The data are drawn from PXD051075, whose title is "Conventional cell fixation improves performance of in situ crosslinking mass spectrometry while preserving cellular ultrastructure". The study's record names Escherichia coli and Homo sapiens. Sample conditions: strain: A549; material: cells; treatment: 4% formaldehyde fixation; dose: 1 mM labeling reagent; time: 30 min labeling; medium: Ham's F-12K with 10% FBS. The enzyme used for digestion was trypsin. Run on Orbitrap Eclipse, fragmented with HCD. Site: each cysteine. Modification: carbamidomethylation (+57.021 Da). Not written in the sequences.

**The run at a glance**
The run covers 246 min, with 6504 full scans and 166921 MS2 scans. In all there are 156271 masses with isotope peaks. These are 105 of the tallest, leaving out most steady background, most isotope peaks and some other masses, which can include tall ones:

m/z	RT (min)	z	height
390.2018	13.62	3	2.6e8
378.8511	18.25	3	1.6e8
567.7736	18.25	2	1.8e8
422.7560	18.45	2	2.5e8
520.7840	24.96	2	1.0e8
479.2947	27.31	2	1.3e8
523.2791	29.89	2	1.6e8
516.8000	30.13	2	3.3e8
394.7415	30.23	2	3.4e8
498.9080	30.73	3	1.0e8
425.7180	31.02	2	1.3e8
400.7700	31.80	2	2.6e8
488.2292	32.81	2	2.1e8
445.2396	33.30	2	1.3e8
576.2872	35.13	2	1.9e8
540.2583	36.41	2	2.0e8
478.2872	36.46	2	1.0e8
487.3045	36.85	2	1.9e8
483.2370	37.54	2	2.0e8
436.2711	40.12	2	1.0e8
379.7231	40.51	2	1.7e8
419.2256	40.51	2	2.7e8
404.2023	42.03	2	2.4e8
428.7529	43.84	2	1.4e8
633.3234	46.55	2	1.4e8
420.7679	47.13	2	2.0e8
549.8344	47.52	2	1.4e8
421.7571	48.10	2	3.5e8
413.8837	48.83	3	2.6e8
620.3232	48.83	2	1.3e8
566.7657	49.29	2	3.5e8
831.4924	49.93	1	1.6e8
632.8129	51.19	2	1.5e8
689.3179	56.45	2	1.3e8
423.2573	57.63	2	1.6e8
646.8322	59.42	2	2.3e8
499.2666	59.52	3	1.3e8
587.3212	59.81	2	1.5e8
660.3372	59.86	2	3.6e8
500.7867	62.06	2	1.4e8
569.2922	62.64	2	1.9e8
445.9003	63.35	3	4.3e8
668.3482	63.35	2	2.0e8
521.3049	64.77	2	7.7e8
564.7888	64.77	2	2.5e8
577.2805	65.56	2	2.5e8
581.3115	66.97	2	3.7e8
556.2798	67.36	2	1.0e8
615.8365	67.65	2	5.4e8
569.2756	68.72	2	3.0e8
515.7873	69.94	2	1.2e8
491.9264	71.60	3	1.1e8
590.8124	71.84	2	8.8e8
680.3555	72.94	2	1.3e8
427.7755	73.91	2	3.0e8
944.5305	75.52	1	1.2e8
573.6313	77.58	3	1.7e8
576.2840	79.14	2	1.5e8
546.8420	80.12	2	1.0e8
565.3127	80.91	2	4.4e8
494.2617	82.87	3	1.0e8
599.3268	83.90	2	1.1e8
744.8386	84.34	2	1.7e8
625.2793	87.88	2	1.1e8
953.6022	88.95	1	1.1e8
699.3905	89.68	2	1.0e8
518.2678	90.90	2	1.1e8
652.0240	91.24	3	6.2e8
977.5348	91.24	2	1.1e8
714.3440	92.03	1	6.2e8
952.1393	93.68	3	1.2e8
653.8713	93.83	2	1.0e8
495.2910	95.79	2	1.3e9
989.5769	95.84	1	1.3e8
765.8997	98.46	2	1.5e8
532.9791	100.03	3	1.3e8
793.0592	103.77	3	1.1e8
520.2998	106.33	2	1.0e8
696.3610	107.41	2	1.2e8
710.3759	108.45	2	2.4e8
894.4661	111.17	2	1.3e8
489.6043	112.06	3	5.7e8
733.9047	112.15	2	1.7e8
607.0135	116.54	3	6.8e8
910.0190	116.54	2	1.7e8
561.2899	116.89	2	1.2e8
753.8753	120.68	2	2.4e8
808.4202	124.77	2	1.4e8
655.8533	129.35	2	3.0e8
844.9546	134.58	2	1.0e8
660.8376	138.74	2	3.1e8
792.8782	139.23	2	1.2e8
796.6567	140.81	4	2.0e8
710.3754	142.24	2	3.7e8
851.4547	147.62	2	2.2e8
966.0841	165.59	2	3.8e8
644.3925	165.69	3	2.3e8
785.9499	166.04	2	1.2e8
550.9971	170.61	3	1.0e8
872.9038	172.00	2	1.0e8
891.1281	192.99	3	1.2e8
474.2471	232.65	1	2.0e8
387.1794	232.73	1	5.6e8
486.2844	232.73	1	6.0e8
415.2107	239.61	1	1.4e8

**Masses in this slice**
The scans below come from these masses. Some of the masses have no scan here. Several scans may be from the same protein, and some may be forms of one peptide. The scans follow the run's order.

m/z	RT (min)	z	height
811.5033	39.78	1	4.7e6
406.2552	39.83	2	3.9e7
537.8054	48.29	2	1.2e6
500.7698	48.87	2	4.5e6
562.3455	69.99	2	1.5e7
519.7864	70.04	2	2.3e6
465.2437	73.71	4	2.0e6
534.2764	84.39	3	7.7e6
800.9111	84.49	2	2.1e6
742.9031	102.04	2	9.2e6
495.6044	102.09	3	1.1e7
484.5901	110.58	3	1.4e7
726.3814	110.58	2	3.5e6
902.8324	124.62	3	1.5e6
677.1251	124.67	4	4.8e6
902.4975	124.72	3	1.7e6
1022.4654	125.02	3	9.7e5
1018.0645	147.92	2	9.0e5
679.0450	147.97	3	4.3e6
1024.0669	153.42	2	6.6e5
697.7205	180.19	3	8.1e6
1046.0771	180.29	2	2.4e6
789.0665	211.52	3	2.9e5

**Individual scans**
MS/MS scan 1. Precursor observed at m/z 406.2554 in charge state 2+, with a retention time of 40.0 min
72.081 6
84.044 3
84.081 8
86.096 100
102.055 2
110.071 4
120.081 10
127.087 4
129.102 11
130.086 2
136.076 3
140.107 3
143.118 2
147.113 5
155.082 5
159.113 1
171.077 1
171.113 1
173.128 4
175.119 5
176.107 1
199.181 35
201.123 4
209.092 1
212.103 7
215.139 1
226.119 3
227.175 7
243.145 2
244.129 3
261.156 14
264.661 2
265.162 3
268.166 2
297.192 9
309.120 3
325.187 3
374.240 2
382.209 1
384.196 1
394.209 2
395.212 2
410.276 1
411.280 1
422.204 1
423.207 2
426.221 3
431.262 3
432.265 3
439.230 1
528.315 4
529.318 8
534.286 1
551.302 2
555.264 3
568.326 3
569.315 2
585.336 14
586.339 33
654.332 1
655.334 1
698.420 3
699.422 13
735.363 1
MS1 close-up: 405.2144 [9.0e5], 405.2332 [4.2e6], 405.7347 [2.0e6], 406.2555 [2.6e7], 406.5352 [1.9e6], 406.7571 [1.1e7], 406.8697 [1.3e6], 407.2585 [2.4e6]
Identified fragments: 147.113: y1; 261.156: y2; 374.240: y3; 431.262: y4; 528.315: y5; 264.661: y5++; 585.336: y6; 698.420: y7; 227.175: b2; 129.102: y1-H2O; 130.086: y1-NH3; 243.145: y2-H2O; 244.129: y2-NH3; 199.181: a2; 127.087: int GP-CO; 143.118: int LG-CO; 155.082: int GP; 171.113: int LG; 212.103: int GPG; 268.166: int LGP; 325.187: int LGPG; 382.209: int PGLN; 84.081: imm. K-NH3; 86.096: imm. L/I
Possible peptides:
* ILGPGLNK, 0.99

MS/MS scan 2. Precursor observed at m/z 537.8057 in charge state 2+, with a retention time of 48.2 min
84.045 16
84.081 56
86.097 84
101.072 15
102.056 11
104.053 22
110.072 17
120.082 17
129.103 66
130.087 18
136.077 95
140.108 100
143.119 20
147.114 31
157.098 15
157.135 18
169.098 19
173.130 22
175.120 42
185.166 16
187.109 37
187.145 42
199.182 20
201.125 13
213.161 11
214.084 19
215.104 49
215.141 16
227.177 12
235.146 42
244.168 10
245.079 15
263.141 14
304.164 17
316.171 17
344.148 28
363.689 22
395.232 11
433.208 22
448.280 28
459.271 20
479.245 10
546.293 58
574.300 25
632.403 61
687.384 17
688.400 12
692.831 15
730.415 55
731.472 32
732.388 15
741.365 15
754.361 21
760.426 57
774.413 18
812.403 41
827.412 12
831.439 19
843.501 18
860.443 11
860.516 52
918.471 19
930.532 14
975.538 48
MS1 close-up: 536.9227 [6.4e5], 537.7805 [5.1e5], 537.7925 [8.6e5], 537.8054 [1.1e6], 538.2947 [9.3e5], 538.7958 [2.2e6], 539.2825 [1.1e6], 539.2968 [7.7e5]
Identified fragments: 147.114: y1; 448.280: y4; 632.403: y5; 731.472: y6; 860.516: y7; 975.538: y8; 215.104: b2; 344.148: b3; 129.103: y1-H2O; 130.087: y1-NH3; 187.109: a2; 84.045: imm. E-H2O; 84.081: imm. K-NH3; 86.097: imm. L/I; 102.056: imm. E
Possible peptides:
* VDEVK(prop)STIK, 0.90

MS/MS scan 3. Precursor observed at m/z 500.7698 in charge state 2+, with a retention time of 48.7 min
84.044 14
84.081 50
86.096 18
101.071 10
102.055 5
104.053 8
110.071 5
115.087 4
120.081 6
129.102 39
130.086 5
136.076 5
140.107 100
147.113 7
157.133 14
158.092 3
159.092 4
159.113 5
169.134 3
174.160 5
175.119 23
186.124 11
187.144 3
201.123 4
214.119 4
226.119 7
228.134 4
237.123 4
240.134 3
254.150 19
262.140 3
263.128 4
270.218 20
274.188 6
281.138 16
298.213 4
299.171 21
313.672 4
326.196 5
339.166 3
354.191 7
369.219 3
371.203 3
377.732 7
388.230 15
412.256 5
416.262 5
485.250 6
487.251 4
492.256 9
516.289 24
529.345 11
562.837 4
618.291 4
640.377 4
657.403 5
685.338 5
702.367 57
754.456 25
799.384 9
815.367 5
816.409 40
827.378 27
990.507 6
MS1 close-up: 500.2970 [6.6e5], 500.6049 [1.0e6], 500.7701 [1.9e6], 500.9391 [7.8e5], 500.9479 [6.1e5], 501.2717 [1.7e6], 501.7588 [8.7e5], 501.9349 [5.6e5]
Identified fragments: 175.119: y1; 274.188: y2; 388.230: y3; 516.289: y4; 702.367: y5; 816.409: y6; 299.171: b2; 485.250: b3; 158.092: y1-NH3; 371.203: y3-NH3; 685.338: y5-NH3; 799.384: y6-NH3; 157.133: a1; 492.256: precursor-NH3++; 84.044: imm. Q-NH3; 101.071: imm. Q; 159.092: imm. W
Possible peptides:
* K(prop)NWQNVR, 0.90

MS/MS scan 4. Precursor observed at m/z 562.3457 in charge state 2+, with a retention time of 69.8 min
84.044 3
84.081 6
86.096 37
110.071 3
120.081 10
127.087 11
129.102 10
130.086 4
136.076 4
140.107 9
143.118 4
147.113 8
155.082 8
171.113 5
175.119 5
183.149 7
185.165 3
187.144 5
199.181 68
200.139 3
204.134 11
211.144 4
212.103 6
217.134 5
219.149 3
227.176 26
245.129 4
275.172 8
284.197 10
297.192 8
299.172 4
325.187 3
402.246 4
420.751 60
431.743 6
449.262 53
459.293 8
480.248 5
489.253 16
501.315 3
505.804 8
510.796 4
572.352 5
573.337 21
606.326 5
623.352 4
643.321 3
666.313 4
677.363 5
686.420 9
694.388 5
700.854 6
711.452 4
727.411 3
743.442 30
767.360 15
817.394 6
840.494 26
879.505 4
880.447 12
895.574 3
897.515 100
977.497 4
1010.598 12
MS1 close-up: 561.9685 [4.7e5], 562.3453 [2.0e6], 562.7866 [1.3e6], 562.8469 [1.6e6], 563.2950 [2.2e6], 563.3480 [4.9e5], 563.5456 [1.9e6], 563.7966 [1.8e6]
Compared with scan 1, this peptide measures about 312.18 Da heavier. Recurring here: scan 1's b2 and y1. Shifted by that mass, divided by the ion's charge: that scan's y2 to 573.337 (y5 here), y3 to 686.420 (y6 here), y4 to 743.442 (y7 here), y5 to 840.494 (y8 here), y5++ to 420.751 (y8++ here).
Identified fragments: 147.113: y1; 204.134: y2; 275.172: y3; 459.293: y4; 573.337: y5; 686.420: y6; 743.442: y7; 840.494: y8; 420.751: y8++; 897.515: y9; 449.262: y9++; 1010.598: y10; 505.804: y10++; 227.176: b2; 284.197: b3; 129.102: y1-H2O; 130.086: y1-NH3; 199.181: a2; 127.087: int GP-CO; 143.118: int LG-CO; 155.082: int GP; 171.113: int LG; 212.103: int GPG; 299.172: int NK(prop); 325.187: int LGPG; 84.081: imm. K-NH3; 86.096: imm. L/I
Possible peptides:
* ILGPGLNK(prop)AGK, 0.90

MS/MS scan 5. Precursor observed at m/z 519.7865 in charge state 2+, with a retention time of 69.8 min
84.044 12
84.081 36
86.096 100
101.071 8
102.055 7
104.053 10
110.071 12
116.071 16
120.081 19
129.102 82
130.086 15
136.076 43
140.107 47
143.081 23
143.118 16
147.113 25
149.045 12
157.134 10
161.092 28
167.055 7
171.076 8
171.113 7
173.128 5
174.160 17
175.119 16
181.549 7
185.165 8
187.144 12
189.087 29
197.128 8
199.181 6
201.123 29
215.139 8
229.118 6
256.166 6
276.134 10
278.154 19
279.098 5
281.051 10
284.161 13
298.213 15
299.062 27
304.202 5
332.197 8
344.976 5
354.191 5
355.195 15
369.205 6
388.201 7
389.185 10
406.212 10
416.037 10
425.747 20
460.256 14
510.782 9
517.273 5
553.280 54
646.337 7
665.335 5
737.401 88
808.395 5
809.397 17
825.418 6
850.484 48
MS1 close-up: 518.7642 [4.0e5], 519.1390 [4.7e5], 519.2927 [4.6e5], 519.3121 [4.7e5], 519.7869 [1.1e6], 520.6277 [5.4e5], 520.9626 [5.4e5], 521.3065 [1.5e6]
Identified fragments: 147.113: y1; 278.154: y2; 406.212: y3; 553.280: y4; 737.401: y5; 369.205: y5++; 850.484: y6; 425.747: y6++; 189.087: b2; 129.102: y1-H2O; 130.086: y1-NH3; 388.201: y3-H2O; 389.185: y3-NH3; 171.076: b2-H2O; 284.161: b3-H2O; 161.092: a2; 510.782: precursor-H2O++; 187.144: int TI-CO; 197.128: int TI-H2O; 215.139: int TI; 276.134: int FQ; 298.213: int IK(prop); 304.202: int K(prop)F-CO; 332.197: int K(prop)F; 460.256: int K(prop)FQ; 84.044: imm. Q-NH3; 84.081: imm. K-NH3; 86.096: imm. L/I; 101.071: imm. Q; 104.053: imm. M; 120.081: imm. F
Possible peptides:
* STIK(prop)FQMK, 0.90

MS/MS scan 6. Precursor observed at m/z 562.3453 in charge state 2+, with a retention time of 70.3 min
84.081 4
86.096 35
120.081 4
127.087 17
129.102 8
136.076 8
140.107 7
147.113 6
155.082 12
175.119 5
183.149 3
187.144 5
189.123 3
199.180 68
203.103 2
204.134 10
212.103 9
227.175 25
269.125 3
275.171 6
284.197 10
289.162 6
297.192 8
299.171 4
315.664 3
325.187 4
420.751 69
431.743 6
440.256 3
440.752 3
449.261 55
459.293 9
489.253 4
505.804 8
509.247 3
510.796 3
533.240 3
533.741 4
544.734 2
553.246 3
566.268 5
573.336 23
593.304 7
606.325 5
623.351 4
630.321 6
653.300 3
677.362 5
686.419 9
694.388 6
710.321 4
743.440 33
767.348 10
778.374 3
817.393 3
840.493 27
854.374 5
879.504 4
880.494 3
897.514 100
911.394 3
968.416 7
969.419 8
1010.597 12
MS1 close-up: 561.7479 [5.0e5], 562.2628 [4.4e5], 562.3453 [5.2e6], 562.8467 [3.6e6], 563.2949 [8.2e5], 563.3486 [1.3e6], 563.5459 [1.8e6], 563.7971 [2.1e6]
The same precursor as scan 4. Shared peaks include that scan's y6, y7, y8, y8++, y9, y9++, y10 and y10++.
Identified fragments: 147.113: y1; 204.134: y2; 275.171: y3; 459.293: y4; 573.336: y5; 686.419: y6; 743.440: y7; 840.493: y8; 420.751: y8++; 897.514: y9; 449.261: y9++; 1010.597: y10; 505.804: y10++; 227.175: b2; 284.197: b3; 129.102: y1-H2O; 880.494: y9-NH3; 440.752: y9-NH3++; 199.180: a2; 127.087: int GP-CO; 155.082: int GP; 212.103: int GPG; 299.171: int NK(prop); 325.187: int LGPG; 84.081: imm. K-NH3; 86.096: imm. L/I
Possible peptides:
* ILGPGLNK(prop)AGK, 0.90

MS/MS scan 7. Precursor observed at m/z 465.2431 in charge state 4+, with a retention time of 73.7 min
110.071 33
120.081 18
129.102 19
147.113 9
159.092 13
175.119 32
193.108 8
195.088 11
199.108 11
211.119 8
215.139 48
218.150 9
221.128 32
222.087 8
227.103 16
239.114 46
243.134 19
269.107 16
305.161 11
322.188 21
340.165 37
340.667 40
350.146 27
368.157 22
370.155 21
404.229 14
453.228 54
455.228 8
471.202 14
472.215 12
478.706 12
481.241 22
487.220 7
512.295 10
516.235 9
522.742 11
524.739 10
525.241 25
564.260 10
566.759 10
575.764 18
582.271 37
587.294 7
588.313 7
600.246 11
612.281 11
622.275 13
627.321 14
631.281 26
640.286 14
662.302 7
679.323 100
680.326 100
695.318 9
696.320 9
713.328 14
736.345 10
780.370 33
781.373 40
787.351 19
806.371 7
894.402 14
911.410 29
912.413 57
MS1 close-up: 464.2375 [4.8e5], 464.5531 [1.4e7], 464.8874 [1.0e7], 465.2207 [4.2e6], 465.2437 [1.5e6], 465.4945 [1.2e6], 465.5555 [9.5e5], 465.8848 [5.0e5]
Identified fragments: 147.113: y1; 218.150: y2; 806.371: y7; 472.215: y8++; 522.742: y9++; 453.228: y12+++; 404.229: b4; 588.313: b6; 129.102: y1-H2O; 120.081: b3-H2O++; 110.071: imm. H
Possible peptides:
* AGKFPSLLTHN(deam)ENMVAK, 0.45
* AGKFPSLLTHNEN(deam)MVAK, 0.35
* anything else, 0.20

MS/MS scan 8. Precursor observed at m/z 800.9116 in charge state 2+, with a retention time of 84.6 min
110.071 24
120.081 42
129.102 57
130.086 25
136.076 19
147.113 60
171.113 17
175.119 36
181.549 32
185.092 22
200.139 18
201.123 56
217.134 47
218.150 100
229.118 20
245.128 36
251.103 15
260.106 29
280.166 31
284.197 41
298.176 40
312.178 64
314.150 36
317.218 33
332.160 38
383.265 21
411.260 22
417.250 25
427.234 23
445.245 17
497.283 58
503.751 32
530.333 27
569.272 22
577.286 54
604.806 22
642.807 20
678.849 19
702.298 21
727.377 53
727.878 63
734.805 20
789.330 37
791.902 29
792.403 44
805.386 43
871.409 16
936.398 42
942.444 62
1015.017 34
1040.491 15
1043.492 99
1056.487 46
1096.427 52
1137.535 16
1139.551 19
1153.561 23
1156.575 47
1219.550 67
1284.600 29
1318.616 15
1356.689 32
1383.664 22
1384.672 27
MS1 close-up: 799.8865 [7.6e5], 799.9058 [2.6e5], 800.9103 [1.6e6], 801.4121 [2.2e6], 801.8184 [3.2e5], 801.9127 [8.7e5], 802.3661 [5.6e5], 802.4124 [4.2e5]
Identified fragments: 147.113: y1; 218.150: y2; 317.218: y3; 805.386: y7; 942.444: y8; 1043.492: y9; 1156.575: y10; 1356.689: y12; 678.849: y12++; 727.377: y13++; 245.128: b2; 332.160: b3; 445.245: b4; 1153.561: b10; 577.286: b10++; 1284.600: b11; 642.807: b11++; 1383.664: b12; 129.102: y1-H2O; 130.086: y1-NH3; 200.139: y2-H2O; 201.123: y2-NH3; 1139.551: y10-NH3; 314.150: b3-H2O; 427.234: b4-H2O; 217.134: a2; 417.250: a4; 791.902: precursor-H2O++; 792.403: precursor-NH3++; 185.092: int PS; 280.166: int PSL-H2O; 298.176: int PSL; 411.260: int PSLL; 110.071: imm. H; 120.081: imm. F; 727.878: y13++ M+1; 1384.672: b12 M+1
Possible peptides:
* FPSLLTHNENMVAK, 0.99
Probably mixed in: VALVYGQMNEPPGAR/2 at m/z 801.41, with 171.113: b2; 175.119: y1; 284.197: b3; 383.265: b4; 497.283: y5; 871.409: y8; 1056.487: y10; 1219.550: y11; 1318.616: y12

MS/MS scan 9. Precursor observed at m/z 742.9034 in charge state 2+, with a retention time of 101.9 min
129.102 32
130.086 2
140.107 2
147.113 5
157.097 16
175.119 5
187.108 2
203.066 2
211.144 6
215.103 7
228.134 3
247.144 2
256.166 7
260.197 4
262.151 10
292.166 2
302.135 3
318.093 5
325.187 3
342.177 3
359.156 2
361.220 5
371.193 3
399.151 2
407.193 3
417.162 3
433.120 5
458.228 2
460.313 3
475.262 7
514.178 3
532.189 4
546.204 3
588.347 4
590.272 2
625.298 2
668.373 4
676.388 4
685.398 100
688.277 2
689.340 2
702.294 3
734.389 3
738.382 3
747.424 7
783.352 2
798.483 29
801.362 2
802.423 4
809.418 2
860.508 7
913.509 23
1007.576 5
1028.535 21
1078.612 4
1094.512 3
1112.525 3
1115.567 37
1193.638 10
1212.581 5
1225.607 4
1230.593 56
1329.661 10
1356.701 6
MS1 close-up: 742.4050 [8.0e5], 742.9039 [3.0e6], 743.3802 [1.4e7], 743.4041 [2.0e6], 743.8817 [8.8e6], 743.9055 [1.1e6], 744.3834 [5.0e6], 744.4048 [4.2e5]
Identified fragments: 147.113: y1; 260.197: y2; 460.313: y4; 676.388: y6; 747.424: y7; 860.508: y8; 1007.576: y9; 1078.612: y10; 1193.638: y11; 1356.701: y12; 292.166: b2; 407.193: b3; 625.298: b5; 738.382: b6; 809.418: b7; 1112.525: b10; 1225.607: b11; 129.102: y1-H2O; 130.086: y1-NH3; 1094.512: b10-H2O; 734.389: precursor-NH3++
Possible peptides:
* KYDAFLASESLIK, 0.99

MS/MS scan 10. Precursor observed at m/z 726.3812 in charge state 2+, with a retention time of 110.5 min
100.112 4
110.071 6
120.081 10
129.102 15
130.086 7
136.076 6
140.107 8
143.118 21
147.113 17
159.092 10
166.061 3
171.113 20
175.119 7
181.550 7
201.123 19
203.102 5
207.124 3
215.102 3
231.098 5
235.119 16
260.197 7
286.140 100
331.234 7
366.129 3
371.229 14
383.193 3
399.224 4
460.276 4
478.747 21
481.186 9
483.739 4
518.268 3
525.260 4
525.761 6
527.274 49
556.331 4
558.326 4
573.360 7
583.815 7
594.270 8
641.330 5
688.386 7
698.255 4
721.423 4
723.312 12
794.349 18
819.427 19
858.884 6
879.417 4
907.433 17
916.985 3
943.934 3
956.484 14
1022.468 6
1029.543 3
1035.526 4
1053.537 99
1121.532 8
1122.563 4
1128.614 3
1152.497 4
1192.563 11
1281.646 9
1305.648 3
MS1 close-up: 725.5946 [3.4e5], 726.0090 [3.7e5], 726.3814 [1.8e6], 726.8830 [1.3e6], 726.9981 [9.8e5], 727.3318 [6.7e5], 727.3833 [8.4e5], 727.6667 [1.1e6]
Identified fragments: 147.113: y1; 260.197: y2; 331.234: y3; 460.276: y4; 573.360: y5; 688.386: y6; 819.427: y7; 956.484: y8; 478.747: y8++; 1053.537: y9; 527.274: y9++; 583.815: y10++; 1281.646: y11; 641.330: y11++; 171.113: b2; 286.140: b3; 399.224: b4; 1121.532: b10; 1192.563: b11; 1305.648: b12; 129.102: y1-H2O; 130.086: y1-NH3; 556.331: y5-NH3; 1035.526: y9-H2O; 518.268: y9-H2O++; 143.118: a2; 371.229: a4; 207.124: int PH-CO; 215.102: int VD; 235.119: int PH; 481.186: int PHMD; 594.270: int PHMDI; 723.312: int PHMDIE; 110.071: imm. H
Possible peptides:
* AVDIPHMDIEALK, 0.99

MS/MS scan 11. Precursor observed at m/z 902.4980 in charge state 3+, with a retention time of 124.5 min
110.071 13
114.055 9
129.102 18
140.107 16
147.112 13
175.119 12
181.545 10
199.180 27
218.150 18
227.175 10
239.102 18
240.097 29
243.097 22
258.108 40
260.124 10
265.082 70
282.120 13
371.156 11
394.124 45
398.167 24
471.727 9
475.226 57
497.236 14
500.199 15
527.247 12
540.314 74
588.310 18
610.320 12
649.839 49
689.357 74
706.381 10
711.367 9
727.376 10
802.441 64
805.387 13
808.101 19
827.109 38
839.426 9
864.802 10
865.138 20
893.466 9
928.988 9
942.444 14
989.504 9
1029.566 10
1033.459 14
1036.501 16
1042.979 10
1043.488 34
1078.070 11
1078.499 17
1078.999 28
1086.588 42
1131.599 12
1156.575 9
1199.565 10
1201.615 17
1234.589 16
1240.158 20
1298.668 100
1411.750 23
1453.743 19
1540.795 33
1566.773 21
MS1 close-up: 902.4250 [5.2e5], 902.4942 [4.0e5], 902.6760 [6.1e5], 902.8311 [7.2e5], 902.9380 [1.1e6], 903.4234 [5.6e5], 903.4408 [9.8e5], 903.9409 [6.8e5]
Identified fragments: 147.112: y1; 218.150: y2; 805.387: y7; 942.444: y8; 471.727: y8++; 1043.488: y9; 1156.575: y10; 1453.743: y13; 727.376: y13++; 893.466: y16++; 928.988: y17++; 1078.070: y19++; 808.101: y22+++; 1240.158: y23++; 827.109: y23+++; 864.802: y24+++; 227.175: b2; 129.102: y1-H2O; 199.180: a2; 110.071: imm. H; 865.138: y24+++ M+1
Possible peptides:
* ILGPGLNK(prop)AGKFPSLLTHNENMVAK, 0.40
* anything else, 0.60

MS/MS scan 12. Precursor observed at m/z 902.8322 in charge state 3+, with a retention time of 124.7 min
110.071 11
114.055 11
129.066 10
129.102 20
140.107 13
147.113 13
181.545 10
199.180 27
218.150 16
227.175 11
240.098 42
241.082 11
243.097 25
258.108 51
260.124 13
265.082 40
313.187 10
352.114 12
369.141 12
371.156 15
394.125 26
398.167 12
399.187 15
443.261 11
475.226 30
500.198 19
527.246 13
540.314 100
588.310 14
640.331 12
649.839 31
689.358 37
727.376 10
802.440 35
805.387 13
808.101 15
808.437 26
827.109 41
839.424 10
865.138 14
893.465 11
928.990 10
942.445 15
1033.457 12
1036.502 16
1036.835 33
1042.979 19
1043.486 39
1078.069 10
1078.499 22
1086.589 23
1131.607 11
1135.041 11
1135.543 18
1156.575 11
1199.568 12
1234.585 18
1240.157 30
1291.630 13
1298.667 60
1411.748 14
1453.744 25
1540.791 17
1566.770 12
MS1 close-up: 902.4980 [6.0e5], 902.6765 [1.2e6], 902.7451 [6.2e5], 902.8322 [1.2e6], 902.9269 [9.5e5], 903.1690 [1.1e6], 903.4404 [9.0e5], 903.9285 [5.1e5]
Identified fragments: 147.113: y1; 218.150: y2; 805.387: y7; 942.445: y8; 1043.486: y9; 1156.575: y10; 1453.744: y13; 727.376: y13++; 893.465: y16++; 928.990: y17++; 1078.069: y19++; 808.101: y22+++; 1240.157: y23++; 827.109: y23+++; 227.175: b2; 129.102: y1-H2O; 199.180: a2; 110.071: imm. H; 808.437: y22+++ M+1
Possible peptides:
* ILGPGLNK(prop)AGKFPSLLTHNENMVAK isolated at M+1, 0.40
* anything else, 0.60

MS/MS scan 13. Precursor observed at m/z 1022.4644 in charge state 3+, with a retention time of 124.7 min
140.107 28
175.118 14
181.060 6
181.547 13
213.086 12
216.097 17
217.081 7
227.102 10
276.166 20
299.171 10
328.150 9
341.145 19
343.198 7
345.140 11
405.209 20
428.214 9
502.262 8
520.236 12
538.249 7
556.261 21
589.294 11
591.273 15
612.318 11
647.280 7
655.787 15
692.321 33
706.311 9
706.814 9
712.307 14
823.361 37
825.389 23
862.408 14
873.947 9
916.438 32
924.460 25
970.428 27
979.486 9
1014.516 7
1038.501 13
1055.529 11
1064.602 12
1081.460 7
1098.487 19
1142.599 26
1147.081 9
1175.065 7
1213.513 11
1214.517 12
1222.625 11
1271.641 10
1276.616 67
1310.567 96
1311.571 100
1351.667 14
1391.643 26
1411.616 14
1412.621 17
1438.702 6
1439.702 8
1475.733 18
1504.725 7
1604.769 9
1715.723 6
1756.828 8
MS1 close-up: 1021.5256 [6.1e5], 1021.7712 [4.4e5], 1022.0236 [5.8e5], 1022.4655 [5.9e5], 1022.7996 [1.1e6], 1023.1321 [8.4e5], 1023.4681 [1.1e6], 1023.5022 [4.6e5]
Identified fragments: 175.118: y1; 276.166: y2; 405.209: y3; 520.236: y4; 591.273: y5; 692.321: y6; 823.361: y7; 970.428: y8; 1098.487: y9; 1213.513: y10; 1310.567: y11; 655.787: y11++; 1411.616: y12; 706.311: y12++; 216.097: b2; 345.140: b3; 712.307: b6; 825.389: b7; 924.460: b8; 1038.501: b9; 1222.625: b10; 1351.667: b11; 1438.702: b12; 1081.460: y9-NH3; 647.280: y11-NH3++; 213.086: int PD; 217.081: int ES; 299.171: int NK(prop); 328.150: int ETP; 341.145: int PDQ; 428.214: int NK(prop)E; 706.814: y12++ M+1; 1214.517: y10 M+1; 1311.571: y11 M+1; 1412.621: y12 M+1; 1439.702: b12 M+1
Possible peptides:
* SQEMVHLVNK(prop)ESSETPDQFMTADETR, 0.90

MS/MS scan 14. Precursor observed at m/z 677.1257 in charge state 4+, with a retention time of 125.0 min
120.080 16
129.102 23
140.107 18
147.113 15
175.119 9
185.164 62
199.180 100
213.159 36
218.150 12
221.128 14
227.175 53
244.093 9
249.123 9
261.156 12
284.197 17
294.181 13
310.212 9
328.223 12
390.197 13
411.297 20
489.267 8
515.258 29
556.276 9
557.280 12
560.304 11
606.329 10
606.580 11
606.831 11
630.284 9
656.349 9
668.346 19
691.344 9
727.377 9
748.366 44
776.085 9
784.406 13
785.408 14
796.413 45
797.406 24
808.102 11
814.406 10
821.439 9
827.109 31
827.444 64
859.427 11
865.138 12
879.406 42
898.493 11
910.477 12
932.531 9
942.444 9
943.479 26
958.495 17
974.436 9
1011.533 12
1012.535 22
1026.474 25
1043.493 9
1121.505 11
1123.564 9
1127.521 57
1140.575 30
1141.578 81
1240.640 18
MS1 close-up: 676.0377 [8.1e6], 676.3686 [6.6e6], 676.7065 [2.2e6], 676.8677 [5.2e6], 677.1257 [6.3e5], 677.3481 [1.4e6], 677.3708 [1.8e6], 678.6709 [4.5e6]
Identified fragments: 147.113: y1; 218.150: y2; 691.344: y6; 942.444: y8; 1043.493: y9; 727.377: y13++; 808.102: y22+++; 606.329: y22++++; 827.109: y23+++; 227.175: b2; 284.197: b3; 129.102: y1-H2O; 1026.474: y9-NH3; 1012.535: y18-NH3++; 199.180: a2; 310.212: int LLT-H2O; 328.223: int LLT; 120.080: imm. F; 606.580: y22++++ M+1; 606.831: y22++++ M+2; 827.444: y23+++ M+1
Possible peptides:
* ILGPGLNK(prop)AGKFPSLLTHNENMVAK, 0.20
* ILGPGLNKAGK(prop)FPSLLTHNENMVAK, 0.15
* anything else, 0.65

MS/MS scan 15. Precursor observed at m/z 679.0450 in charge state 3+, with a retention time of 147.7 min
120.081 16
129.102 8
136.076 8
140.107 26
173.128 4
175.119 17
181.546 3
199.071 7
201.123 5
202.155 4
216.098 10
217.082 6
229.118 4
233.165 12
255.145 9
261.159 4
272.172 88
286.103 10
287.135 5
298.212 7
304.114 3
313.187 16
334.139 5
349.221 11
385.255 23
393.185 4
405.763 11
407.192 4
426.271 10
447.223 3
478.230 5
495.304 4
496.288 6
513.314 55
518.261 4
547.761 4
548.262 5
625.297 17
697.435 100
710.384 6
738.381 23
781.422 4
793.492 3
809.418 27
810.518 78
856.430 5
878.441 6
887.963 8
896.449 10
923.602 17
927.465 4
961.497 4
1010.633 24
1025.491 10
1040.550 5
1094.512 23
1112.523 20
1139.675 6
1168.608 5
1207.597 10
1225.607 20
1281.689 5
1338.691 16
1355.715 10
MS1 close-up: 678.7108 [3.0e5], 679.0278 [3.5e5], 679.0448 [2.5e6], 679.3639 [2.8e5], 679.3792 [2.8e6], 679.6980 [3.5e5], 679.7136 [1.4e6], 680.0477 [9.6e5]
Against scan 9, this peptide measures about 550.32 Da heavier. Shared peaks include that scan's b3, b5, b6, b7, b10 and b11. Moved by the same mass: scan 9's y1 to 697.435 (y5 here), y2 to 810.518 (y6 here), y4 to 1010.633 (y8 here).
Identified fragments: 175.119: y1; 272.172: y2; 385.255: y3; 513.314: y4; 697.435: y5; 349.221: y5++; 810.518: y6; 405.763: y6++; 923.602: y7; 1010.633: y8; 1139.675: y9; 407.192: b3; 478.230: b4; 625.297: b5; 738.381: b6; 809.418: b7; 896.449: b8; 1025.491: b9; 1112.523: b10; 1225.607: b11; 1338.691: b12; 255.145: y2-NH3; 495.304: y4-H2O; 496.288: y4-NH3; 793.492: y6-NH3; 878.441: b8-H2O; 1094.512: b10-H2O; 547.761: b10-H2O++; 1207.597: b11-H2O; 710.384: a6; 781.422: a7; 173.128: int SL-CO; 199.071: int SE-H2O; 201.123: int SL; 217.082: int SE; 233.165: int FL-CO; 261.159: int FL; 286.103: int SES-H2O; 298.212: int IK(prop); 304.114: int SES; 313.187: int K(prop)Q; 334.139: int DAF; 426.271: int IK(prop)Q; 447.223: int DAFL; 120.081: imm. F; 136.076: imm. Y; 548.262: b10-H2O++ M+1
Possible peptides:
* KYDAFLASESLIK(prop)QIPR, 0.90

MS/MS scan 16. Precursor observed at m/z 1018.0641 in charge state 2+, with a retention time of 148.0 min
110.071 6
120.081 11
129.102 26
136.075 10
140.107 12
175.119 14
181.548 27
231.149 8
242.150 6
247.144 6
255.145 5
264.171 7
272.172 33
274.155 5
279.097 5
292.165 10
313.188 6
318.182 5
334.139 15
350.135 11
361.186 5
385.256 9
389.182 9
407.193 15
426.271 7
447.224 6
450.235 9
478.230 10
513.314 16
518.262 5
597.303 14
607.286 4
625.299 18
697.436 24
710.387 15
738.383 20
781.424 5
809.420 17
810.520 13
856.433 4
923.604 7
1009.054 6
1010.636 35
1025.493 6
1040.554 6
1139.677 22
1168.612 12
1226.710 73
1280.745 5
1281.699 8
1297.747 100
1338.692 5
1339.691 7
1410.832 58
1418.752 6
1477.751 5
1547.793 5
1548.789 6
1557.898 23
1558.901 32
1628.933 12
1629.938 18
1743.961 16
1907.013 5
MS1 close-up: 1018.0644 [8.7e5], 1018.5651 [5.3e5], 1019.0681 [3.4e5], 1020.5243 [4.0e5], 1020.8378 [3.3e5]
Same neutral mass as scan 15, at another charge and at about the same time. Recurring here: scan 15's y2, y3, y4, y5, y6, y7, y8 and y9.
Identified fragments: 175.119: y1; 272.172: y2; 385.256: y3; 513.314: y4; 697.436: y5; 810.520: y6; 923.604: y7; 1010.636: y8; 1139.677: y9; 1226.710: y10; 1297.747: y11; 1410.832: y12; 1557.898: y13; 1628.933: y14; 1743.961: y15; 1907.013: y16; 292.165: b2; 407.193: b3; 478.230: b4; 625.299: b5; 738.383: b6; 809.420: b7; 1025.493: b9; 1338.692: b12; 255.145: y2-NH3; 274.155: b2-H2O; 389.182: b3-H2O; 607.286: b5-H2O; 264.171: a2; 450.235: a4; 597.303: a5; 710.387: a6; 781.424: a7; 1009.054: precursor-H2O++; 242.150: int QI; 279.097: int YD; 313.188: int K(prop)Q; 334.139: int DAF; 350.135: int YDA; 426.271: int IK(prop)Q; 447.224: int DAFL; 120.081: imm. F; 136.075: imm. Y; 1339.691: b12 M+1; 1558.901: y13 M+1; 1629.938: y14 M+1
Possible peptides:
* KYDAFLASESLIK(prop)QIPR, 0.90

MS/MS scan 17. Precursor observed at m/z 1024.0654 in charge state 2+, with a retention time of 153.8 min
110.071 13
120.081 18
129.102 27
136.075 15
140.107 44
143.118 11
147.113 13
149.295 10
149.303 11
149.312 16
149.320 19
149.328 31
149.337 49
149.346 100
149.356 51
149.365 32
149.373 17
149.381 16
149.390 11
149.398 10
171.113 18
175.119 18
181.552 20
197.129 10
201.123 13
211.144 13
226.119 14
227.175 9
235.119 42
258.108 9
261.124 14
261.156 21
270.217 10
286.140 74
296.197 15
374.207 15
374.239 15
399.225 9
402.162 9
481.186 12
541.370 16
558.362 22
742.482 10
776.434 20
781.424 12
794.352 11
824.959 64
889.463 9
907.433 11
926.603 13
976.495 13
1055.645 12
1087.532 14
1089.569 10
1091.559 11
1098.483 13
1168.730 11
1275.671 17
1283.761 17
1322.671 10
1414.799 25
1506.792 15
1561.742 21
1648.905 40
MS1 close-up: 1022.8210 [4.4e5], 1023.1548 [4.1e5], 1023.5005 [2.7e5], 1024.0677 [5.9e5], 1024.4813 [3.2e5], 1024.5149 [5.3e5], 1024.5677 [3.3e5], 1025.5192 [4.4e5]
Relative to scan 10, this peptide measures about 595.37 Da heavier. Recurring here: scan 10's b2, b3, b4 and y1. Shifted by that mass: that scan's y3 to 926.603 (y7 here), y4 to 1055.645 (y8 here), y5 to 1168.730 (y9 here), y6 to 1283.761 (y10 here), y7 to 1414.799 (y11 here).
Identified fragments: 147.113: y1; 261.156: y2; 374.239: y3; 558.362: y4; 742.482: y5; 926.603: y7; 1055.645: y8; 1168.730: y9; 1283.761: y10; 1414.799: y11; 776.434: y12++; 1648.905: y13; 824.959: y13++; 171.113: b2; 286.140: b3; 399.225: b4; 129.102: y1-H2O; 143.118: a2; 481.186: int PHMD; 110.071: imm. H
Possible peptides:
* AVDIPHMDIEALK(prop)K(prop)LNK, 0.90

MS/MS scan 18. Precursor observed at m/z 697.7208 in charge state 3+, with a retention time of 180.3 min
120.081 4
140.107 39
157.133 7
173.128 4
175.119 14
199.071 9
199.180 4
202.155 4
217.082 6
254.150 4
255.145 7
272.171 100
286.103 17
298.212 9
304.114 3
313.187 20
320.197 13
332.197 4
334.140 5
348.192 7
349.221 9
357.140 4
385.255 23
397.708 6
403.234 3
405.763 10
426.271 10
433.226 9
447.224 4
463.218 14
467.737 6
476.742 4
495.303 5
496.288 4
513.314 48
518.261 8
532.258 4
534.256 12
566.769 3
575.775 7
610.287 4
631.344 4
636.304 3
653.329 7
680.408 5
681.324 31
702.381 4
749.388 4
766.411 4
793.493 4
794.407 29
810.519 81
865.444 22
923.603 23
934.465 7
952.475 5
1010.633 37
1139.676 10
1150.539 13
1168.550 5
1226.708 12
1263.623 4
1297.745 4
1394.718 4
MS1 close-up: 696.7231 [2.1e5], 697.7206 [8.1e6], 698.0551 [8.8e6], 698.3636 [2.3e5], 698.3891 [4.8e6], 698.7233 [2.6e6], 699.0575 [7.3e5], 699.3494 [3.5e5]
Relative to scan 16, the neutral mass is about 56.03 Da heavier. The peaks in common include scan 16's y3, y4, y6, y7, y8, y9, y10 and y11. Moved by the same mass: that scan's b2 to 348.192, b3 to 463.218, b4 to 534.256, b5 to 681.324, b6 to 794.407.
Identified fragments: 175.119: y1; 272.171: y2; 385.255: y3; 513.314: y4; 349.221: y5++; 810.519: y6; 405.763: y6++; 923.603: y7; 1010.633: y8; 1139.676: y9; 1226.708: y10; 1297.745: y11; 348.192: b2; 463.218: b3; 534.256: b4; 681.324: b5; 794.407: b6; 397.708: b6++; 865.444: b7; 433.226: b7++; 952.475: b8; 476.742: b8++; 1168.550: b10; 1394.718: b12; 255.145: y2-NH3; 495.303: y4-H2O; 496.288: y4-NH3; 680.408: y5-NH3; 793.493: y6-NH3; 934.465: b8-H2O; 467.737: b8-H2O++; 532.258: b9-H2O++; 1150.539: b10-H2O; 575.775: b10-H2O++; 1263.623: b11-H2O; 157.133: a1; 320.197: a2; 653.329: a5; 766.411: a6; 199.071: int SE-H2O; 217.082: int SE; 286.103: int SES-H2O; 298.212: int IK(prop); 304.114: int SES; 313.187: int K(prop)Q; 332.197: int AFL; 334.140: int DAF; 403.234: int AFLA; 426.271: int IK(prop)Q; 447.224: int DAFL; 120.081: imm. F
Possible peptides:
* (prop)-KYDAFLASESLIK(prop)QIPR, 0.70
* K(prop)YDAFLASESLIK(prop)QIPR, 0.15
* anything else, 0.15

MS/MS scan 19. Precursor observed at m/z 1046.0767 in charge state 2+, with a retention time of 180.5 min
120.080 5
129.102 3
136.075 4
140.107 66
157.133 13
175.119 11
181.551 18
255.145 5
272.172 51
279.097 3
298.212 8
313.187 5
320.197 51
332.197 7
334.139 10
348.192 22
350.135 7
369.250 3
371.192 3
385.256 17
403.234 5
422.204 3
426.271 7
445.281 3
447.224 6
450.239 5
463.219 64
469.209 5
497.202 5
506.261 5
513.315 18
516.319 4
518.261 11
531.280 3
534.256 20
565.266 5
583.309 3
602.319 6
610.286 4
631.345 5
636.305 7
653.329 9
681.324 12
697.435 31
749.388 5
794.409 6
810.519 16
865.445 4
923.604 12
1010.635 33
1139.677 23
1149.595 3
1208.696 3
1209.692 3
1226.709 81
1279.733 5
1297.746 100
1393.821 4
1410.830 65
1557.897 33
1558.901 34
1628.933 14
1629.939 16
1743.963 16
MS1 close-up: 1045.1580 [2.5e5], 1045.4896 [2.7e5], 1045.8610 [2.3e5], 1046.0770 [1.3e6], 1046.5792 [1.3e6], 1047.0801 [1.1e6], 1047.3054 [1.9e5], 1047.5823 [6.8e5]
Relative to scan 16, this peptide measures about 56.03 Da heavier. Shared peaks include scan 16's y8, y9, y10, y11, y12, y13, y14 and y15. Shifted by that mass: that scan's b2 to 348.192, b3 to 463.219, b4 to 534.256, b5 to 681.324, b6 to 794.409.
Identified fragments: 175.119: y1; 272.172: y2; 385.256: y3; 513.315: y4; 697.435: y5; 810.519: y6; 923.604: y7; 1010.635: y8; 1139.677: y9; 1226.709: y10; 1297.746: y11; 1410.830: y12; 1557.897: y13; 1628.933: y14; 1743.963: y15; 348.192: b2; 463.219: b3; 534.256: b4; 681.324: b5; 794.409: b6; 865.445: b7; 255.145: y2-NH3; 1208.696: y10-H2O; 1209.692: y10-NH3; 1279.733: y11-H2O; 157.133: a1; 320.197: a2; 506.261: a4; 653.329: a5; 279.097: int YD; 298.212: int IK(prop); 313.187: int K(prop)Q; 332.197: int AFL; 334.139: int DAF; 350.135: int YDA; 403.234: int AFLA; 426.271: int IK(prop)Q; 447.224: int DAFL; 497.202: int YDAF; 120.080: imm. F; 136.075: imm. Y; 1558.901: y13 M+1; 1629.939: y14 M+1
Possible peptides:
* K(prop)YDAFLASESLIK(prop)QIPR, 0.90

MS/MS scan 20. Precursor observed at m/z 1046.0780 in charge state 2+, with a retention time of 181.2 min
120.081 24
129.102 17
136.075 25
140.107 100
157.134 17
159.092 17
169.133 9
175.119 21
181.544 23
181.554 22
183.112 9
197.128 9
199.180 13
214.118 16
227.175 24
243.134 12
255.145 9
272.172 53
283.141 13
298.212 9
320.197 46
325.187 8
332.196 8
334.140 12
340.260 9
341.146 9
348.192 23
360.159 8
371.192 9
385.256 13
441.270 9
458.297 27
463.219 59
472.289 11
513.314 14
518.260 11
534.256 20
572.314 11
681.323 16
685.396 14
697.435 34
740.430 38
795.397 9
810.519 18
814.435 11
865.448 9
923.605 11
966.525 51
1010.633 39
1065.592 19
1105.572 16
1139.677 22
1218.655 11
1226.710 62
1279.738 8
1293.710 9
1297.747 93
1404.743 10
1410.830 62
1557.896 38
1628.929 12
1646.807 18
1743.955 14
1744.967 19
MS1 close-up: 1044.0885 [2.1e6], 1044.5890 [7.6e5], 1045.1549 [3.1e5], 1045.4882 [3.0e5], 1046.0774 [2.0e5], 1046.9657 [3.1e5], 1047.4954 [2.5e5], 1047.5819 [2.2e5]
The same precursor as scan 19. Recurring here: that scan's y8, y9, y10, y11, y12, y13, y14 and y15.
Identified fragments: 175.119: y1; 272.172: y2; 385.256: y3; 513.314: y4; 697.435: y5; 810.519: y6; 923.605: y7; 1010.633: y8; 1139.677: y9; 1226.710: y10; 1297.747: y11; 1410.830: y12; 1557.896: y13; 1628.929: y14; 1743.955: y15; 348.192: b2; 463.219: b3; 534.256: b4; 681.323: b5; 865.448: b7; 255.145: y2-NH3; 1279.738: y11-H2O; 157.134: a1; 320.197: a2; 199.180: int LI-CO; 227.175: int LI; 298.212: int IK(prop); 332.196: int AFL; 334.140: int DAF; 120.081: imm. F; 136.075: imm. Y; 1744.967: y15 M+1
Possible peptides:
* K(prop)YDAFLASESLIK(prop)QIPR, 0.85
* anything else, 0.15

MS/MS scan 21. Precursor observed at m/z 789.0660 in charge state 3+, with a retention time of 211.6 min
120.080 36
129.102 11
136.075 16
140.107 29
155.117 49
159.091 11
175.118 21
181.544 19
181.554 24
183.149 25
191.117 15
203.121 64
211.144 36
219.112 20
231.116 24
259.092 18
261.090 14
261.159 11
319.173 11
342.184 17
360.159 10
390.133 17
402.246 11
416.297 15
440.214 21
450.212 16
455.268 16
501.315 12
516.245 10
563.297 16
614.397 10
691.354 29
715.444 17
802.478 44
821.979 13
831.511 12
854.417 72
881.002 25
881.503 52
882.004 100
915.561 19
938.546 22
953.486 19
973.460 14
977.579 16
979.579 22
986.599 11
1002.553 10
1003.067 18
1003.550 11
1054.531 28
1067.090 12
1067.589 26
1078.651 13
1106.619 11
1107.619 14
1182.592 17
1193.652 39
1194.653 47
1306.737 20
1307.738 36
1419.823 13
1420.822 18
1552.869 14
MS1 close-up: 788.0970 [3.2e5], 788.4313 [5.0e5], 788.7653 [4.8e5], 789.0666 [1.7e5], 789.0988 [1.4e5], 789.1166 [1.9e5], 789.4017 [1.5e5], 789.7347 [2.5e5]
Identified fragments: 175.118: y1; 319.173: y3; 450.212: y4; 563.297: y5; 691.354: y6; 854.417: y7; 953.486: y8; 1054.531: y9; 1182.592: y10; 219.112: b2; 973.460: b9; 516.245: b5-H2O; 191.117: a2; 440.214: int PIND; 120.080: imm. F; 136.075: imm. Y
Possible peptides:
* FAN(deam)SLPINDPLQTVYQLMSGR, 0.80
* FANSLPIN(deam)DPLQTVYQLMSGR, 0.10

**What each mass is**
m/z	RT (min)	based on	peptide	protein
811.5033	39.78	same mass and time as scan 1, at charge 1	ILGPGLNK	RPL10A
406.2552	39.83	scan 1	ILGPGLNK	RPL10A
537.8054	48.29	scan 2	VDEVK(prop)STIK	RPL10A
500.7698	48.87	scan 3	K(prop)NWQNVR	RPL10A
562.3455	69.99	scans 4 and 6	ILGPGLNK(prop)AGK	RPL10A
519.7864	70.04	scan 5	STIK(prop)FQMK	RPL10A
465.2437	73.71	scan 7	AGKFPSLLTHN(deam)ENMVAK (only a guess)	RPL10A, if the peptide is right
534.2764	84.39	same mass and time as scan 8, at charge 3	FPSLLTHNENMVAK	RPL10A
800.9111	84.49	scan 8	FPSLLTHNENMVAK	RPL10A
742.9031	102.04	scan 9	KYDAFLASESLIK	RPL10A
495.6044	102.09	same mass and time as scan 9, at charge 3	KYDAFLASESLIK	RPL10A
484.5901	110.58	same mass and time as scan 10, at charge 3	AVDIPHMDIEALK	RPL10A
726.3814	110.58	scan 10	AVDIPHMDIEALK	RPL10A
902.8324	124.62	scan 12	ILGPGLNK(prop)AGKFPSLLTHNENMVAK isolated at M+1 (only a guess)	RPL10A, if the peptide is right
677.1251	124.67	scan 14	ILGPGLNK(prop)AGKFPSLLTHNENMVAK (only a guess)	RPL10A, if the peptide is right
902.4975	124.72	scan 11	ILGPGLNK(prop)AGKFPSLLTHNENMVAK (only a guess)	RPL10A, if the peptide is right
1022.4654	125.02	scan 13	SQEMVHLVNK(prop)ESSETPDQFMTADETR	CD44
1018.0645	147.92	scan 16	KYDAFLASESLIK(prop)QIPR	RPL10A
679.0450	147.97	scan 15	KYDAFLASESLIK(prop)QIPR	RPL10A
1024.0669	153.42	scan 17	AVDIPHMDIEALK(prop)K(prop)LNK	RPL10A
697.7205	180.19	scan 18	(prop)-KYDAFLASESLIK(prop)QIPR (site uncertain)	RPL10A
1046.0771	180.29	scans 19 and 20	K(prop)YDAFLASESLIK(prop)QIPR	RPL10A
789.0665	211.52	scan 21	FAN(deam)SLPINDPLQTVYQLMSGR (site uncertain)	SEC16A

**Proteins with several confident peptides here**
- Scans 1, 2, 3, 4, 5, 6, 8, 9, 10, 15, 16, 17, 18, 19 and 20: 10 peptides of Large ribosomal subunit protein uL1 (RPL10A, P62906). These scans cover residues 79-95, 106-160 and 196-202 of its 217 residues. Scans 7, 11, 12 and 14 may belong here too.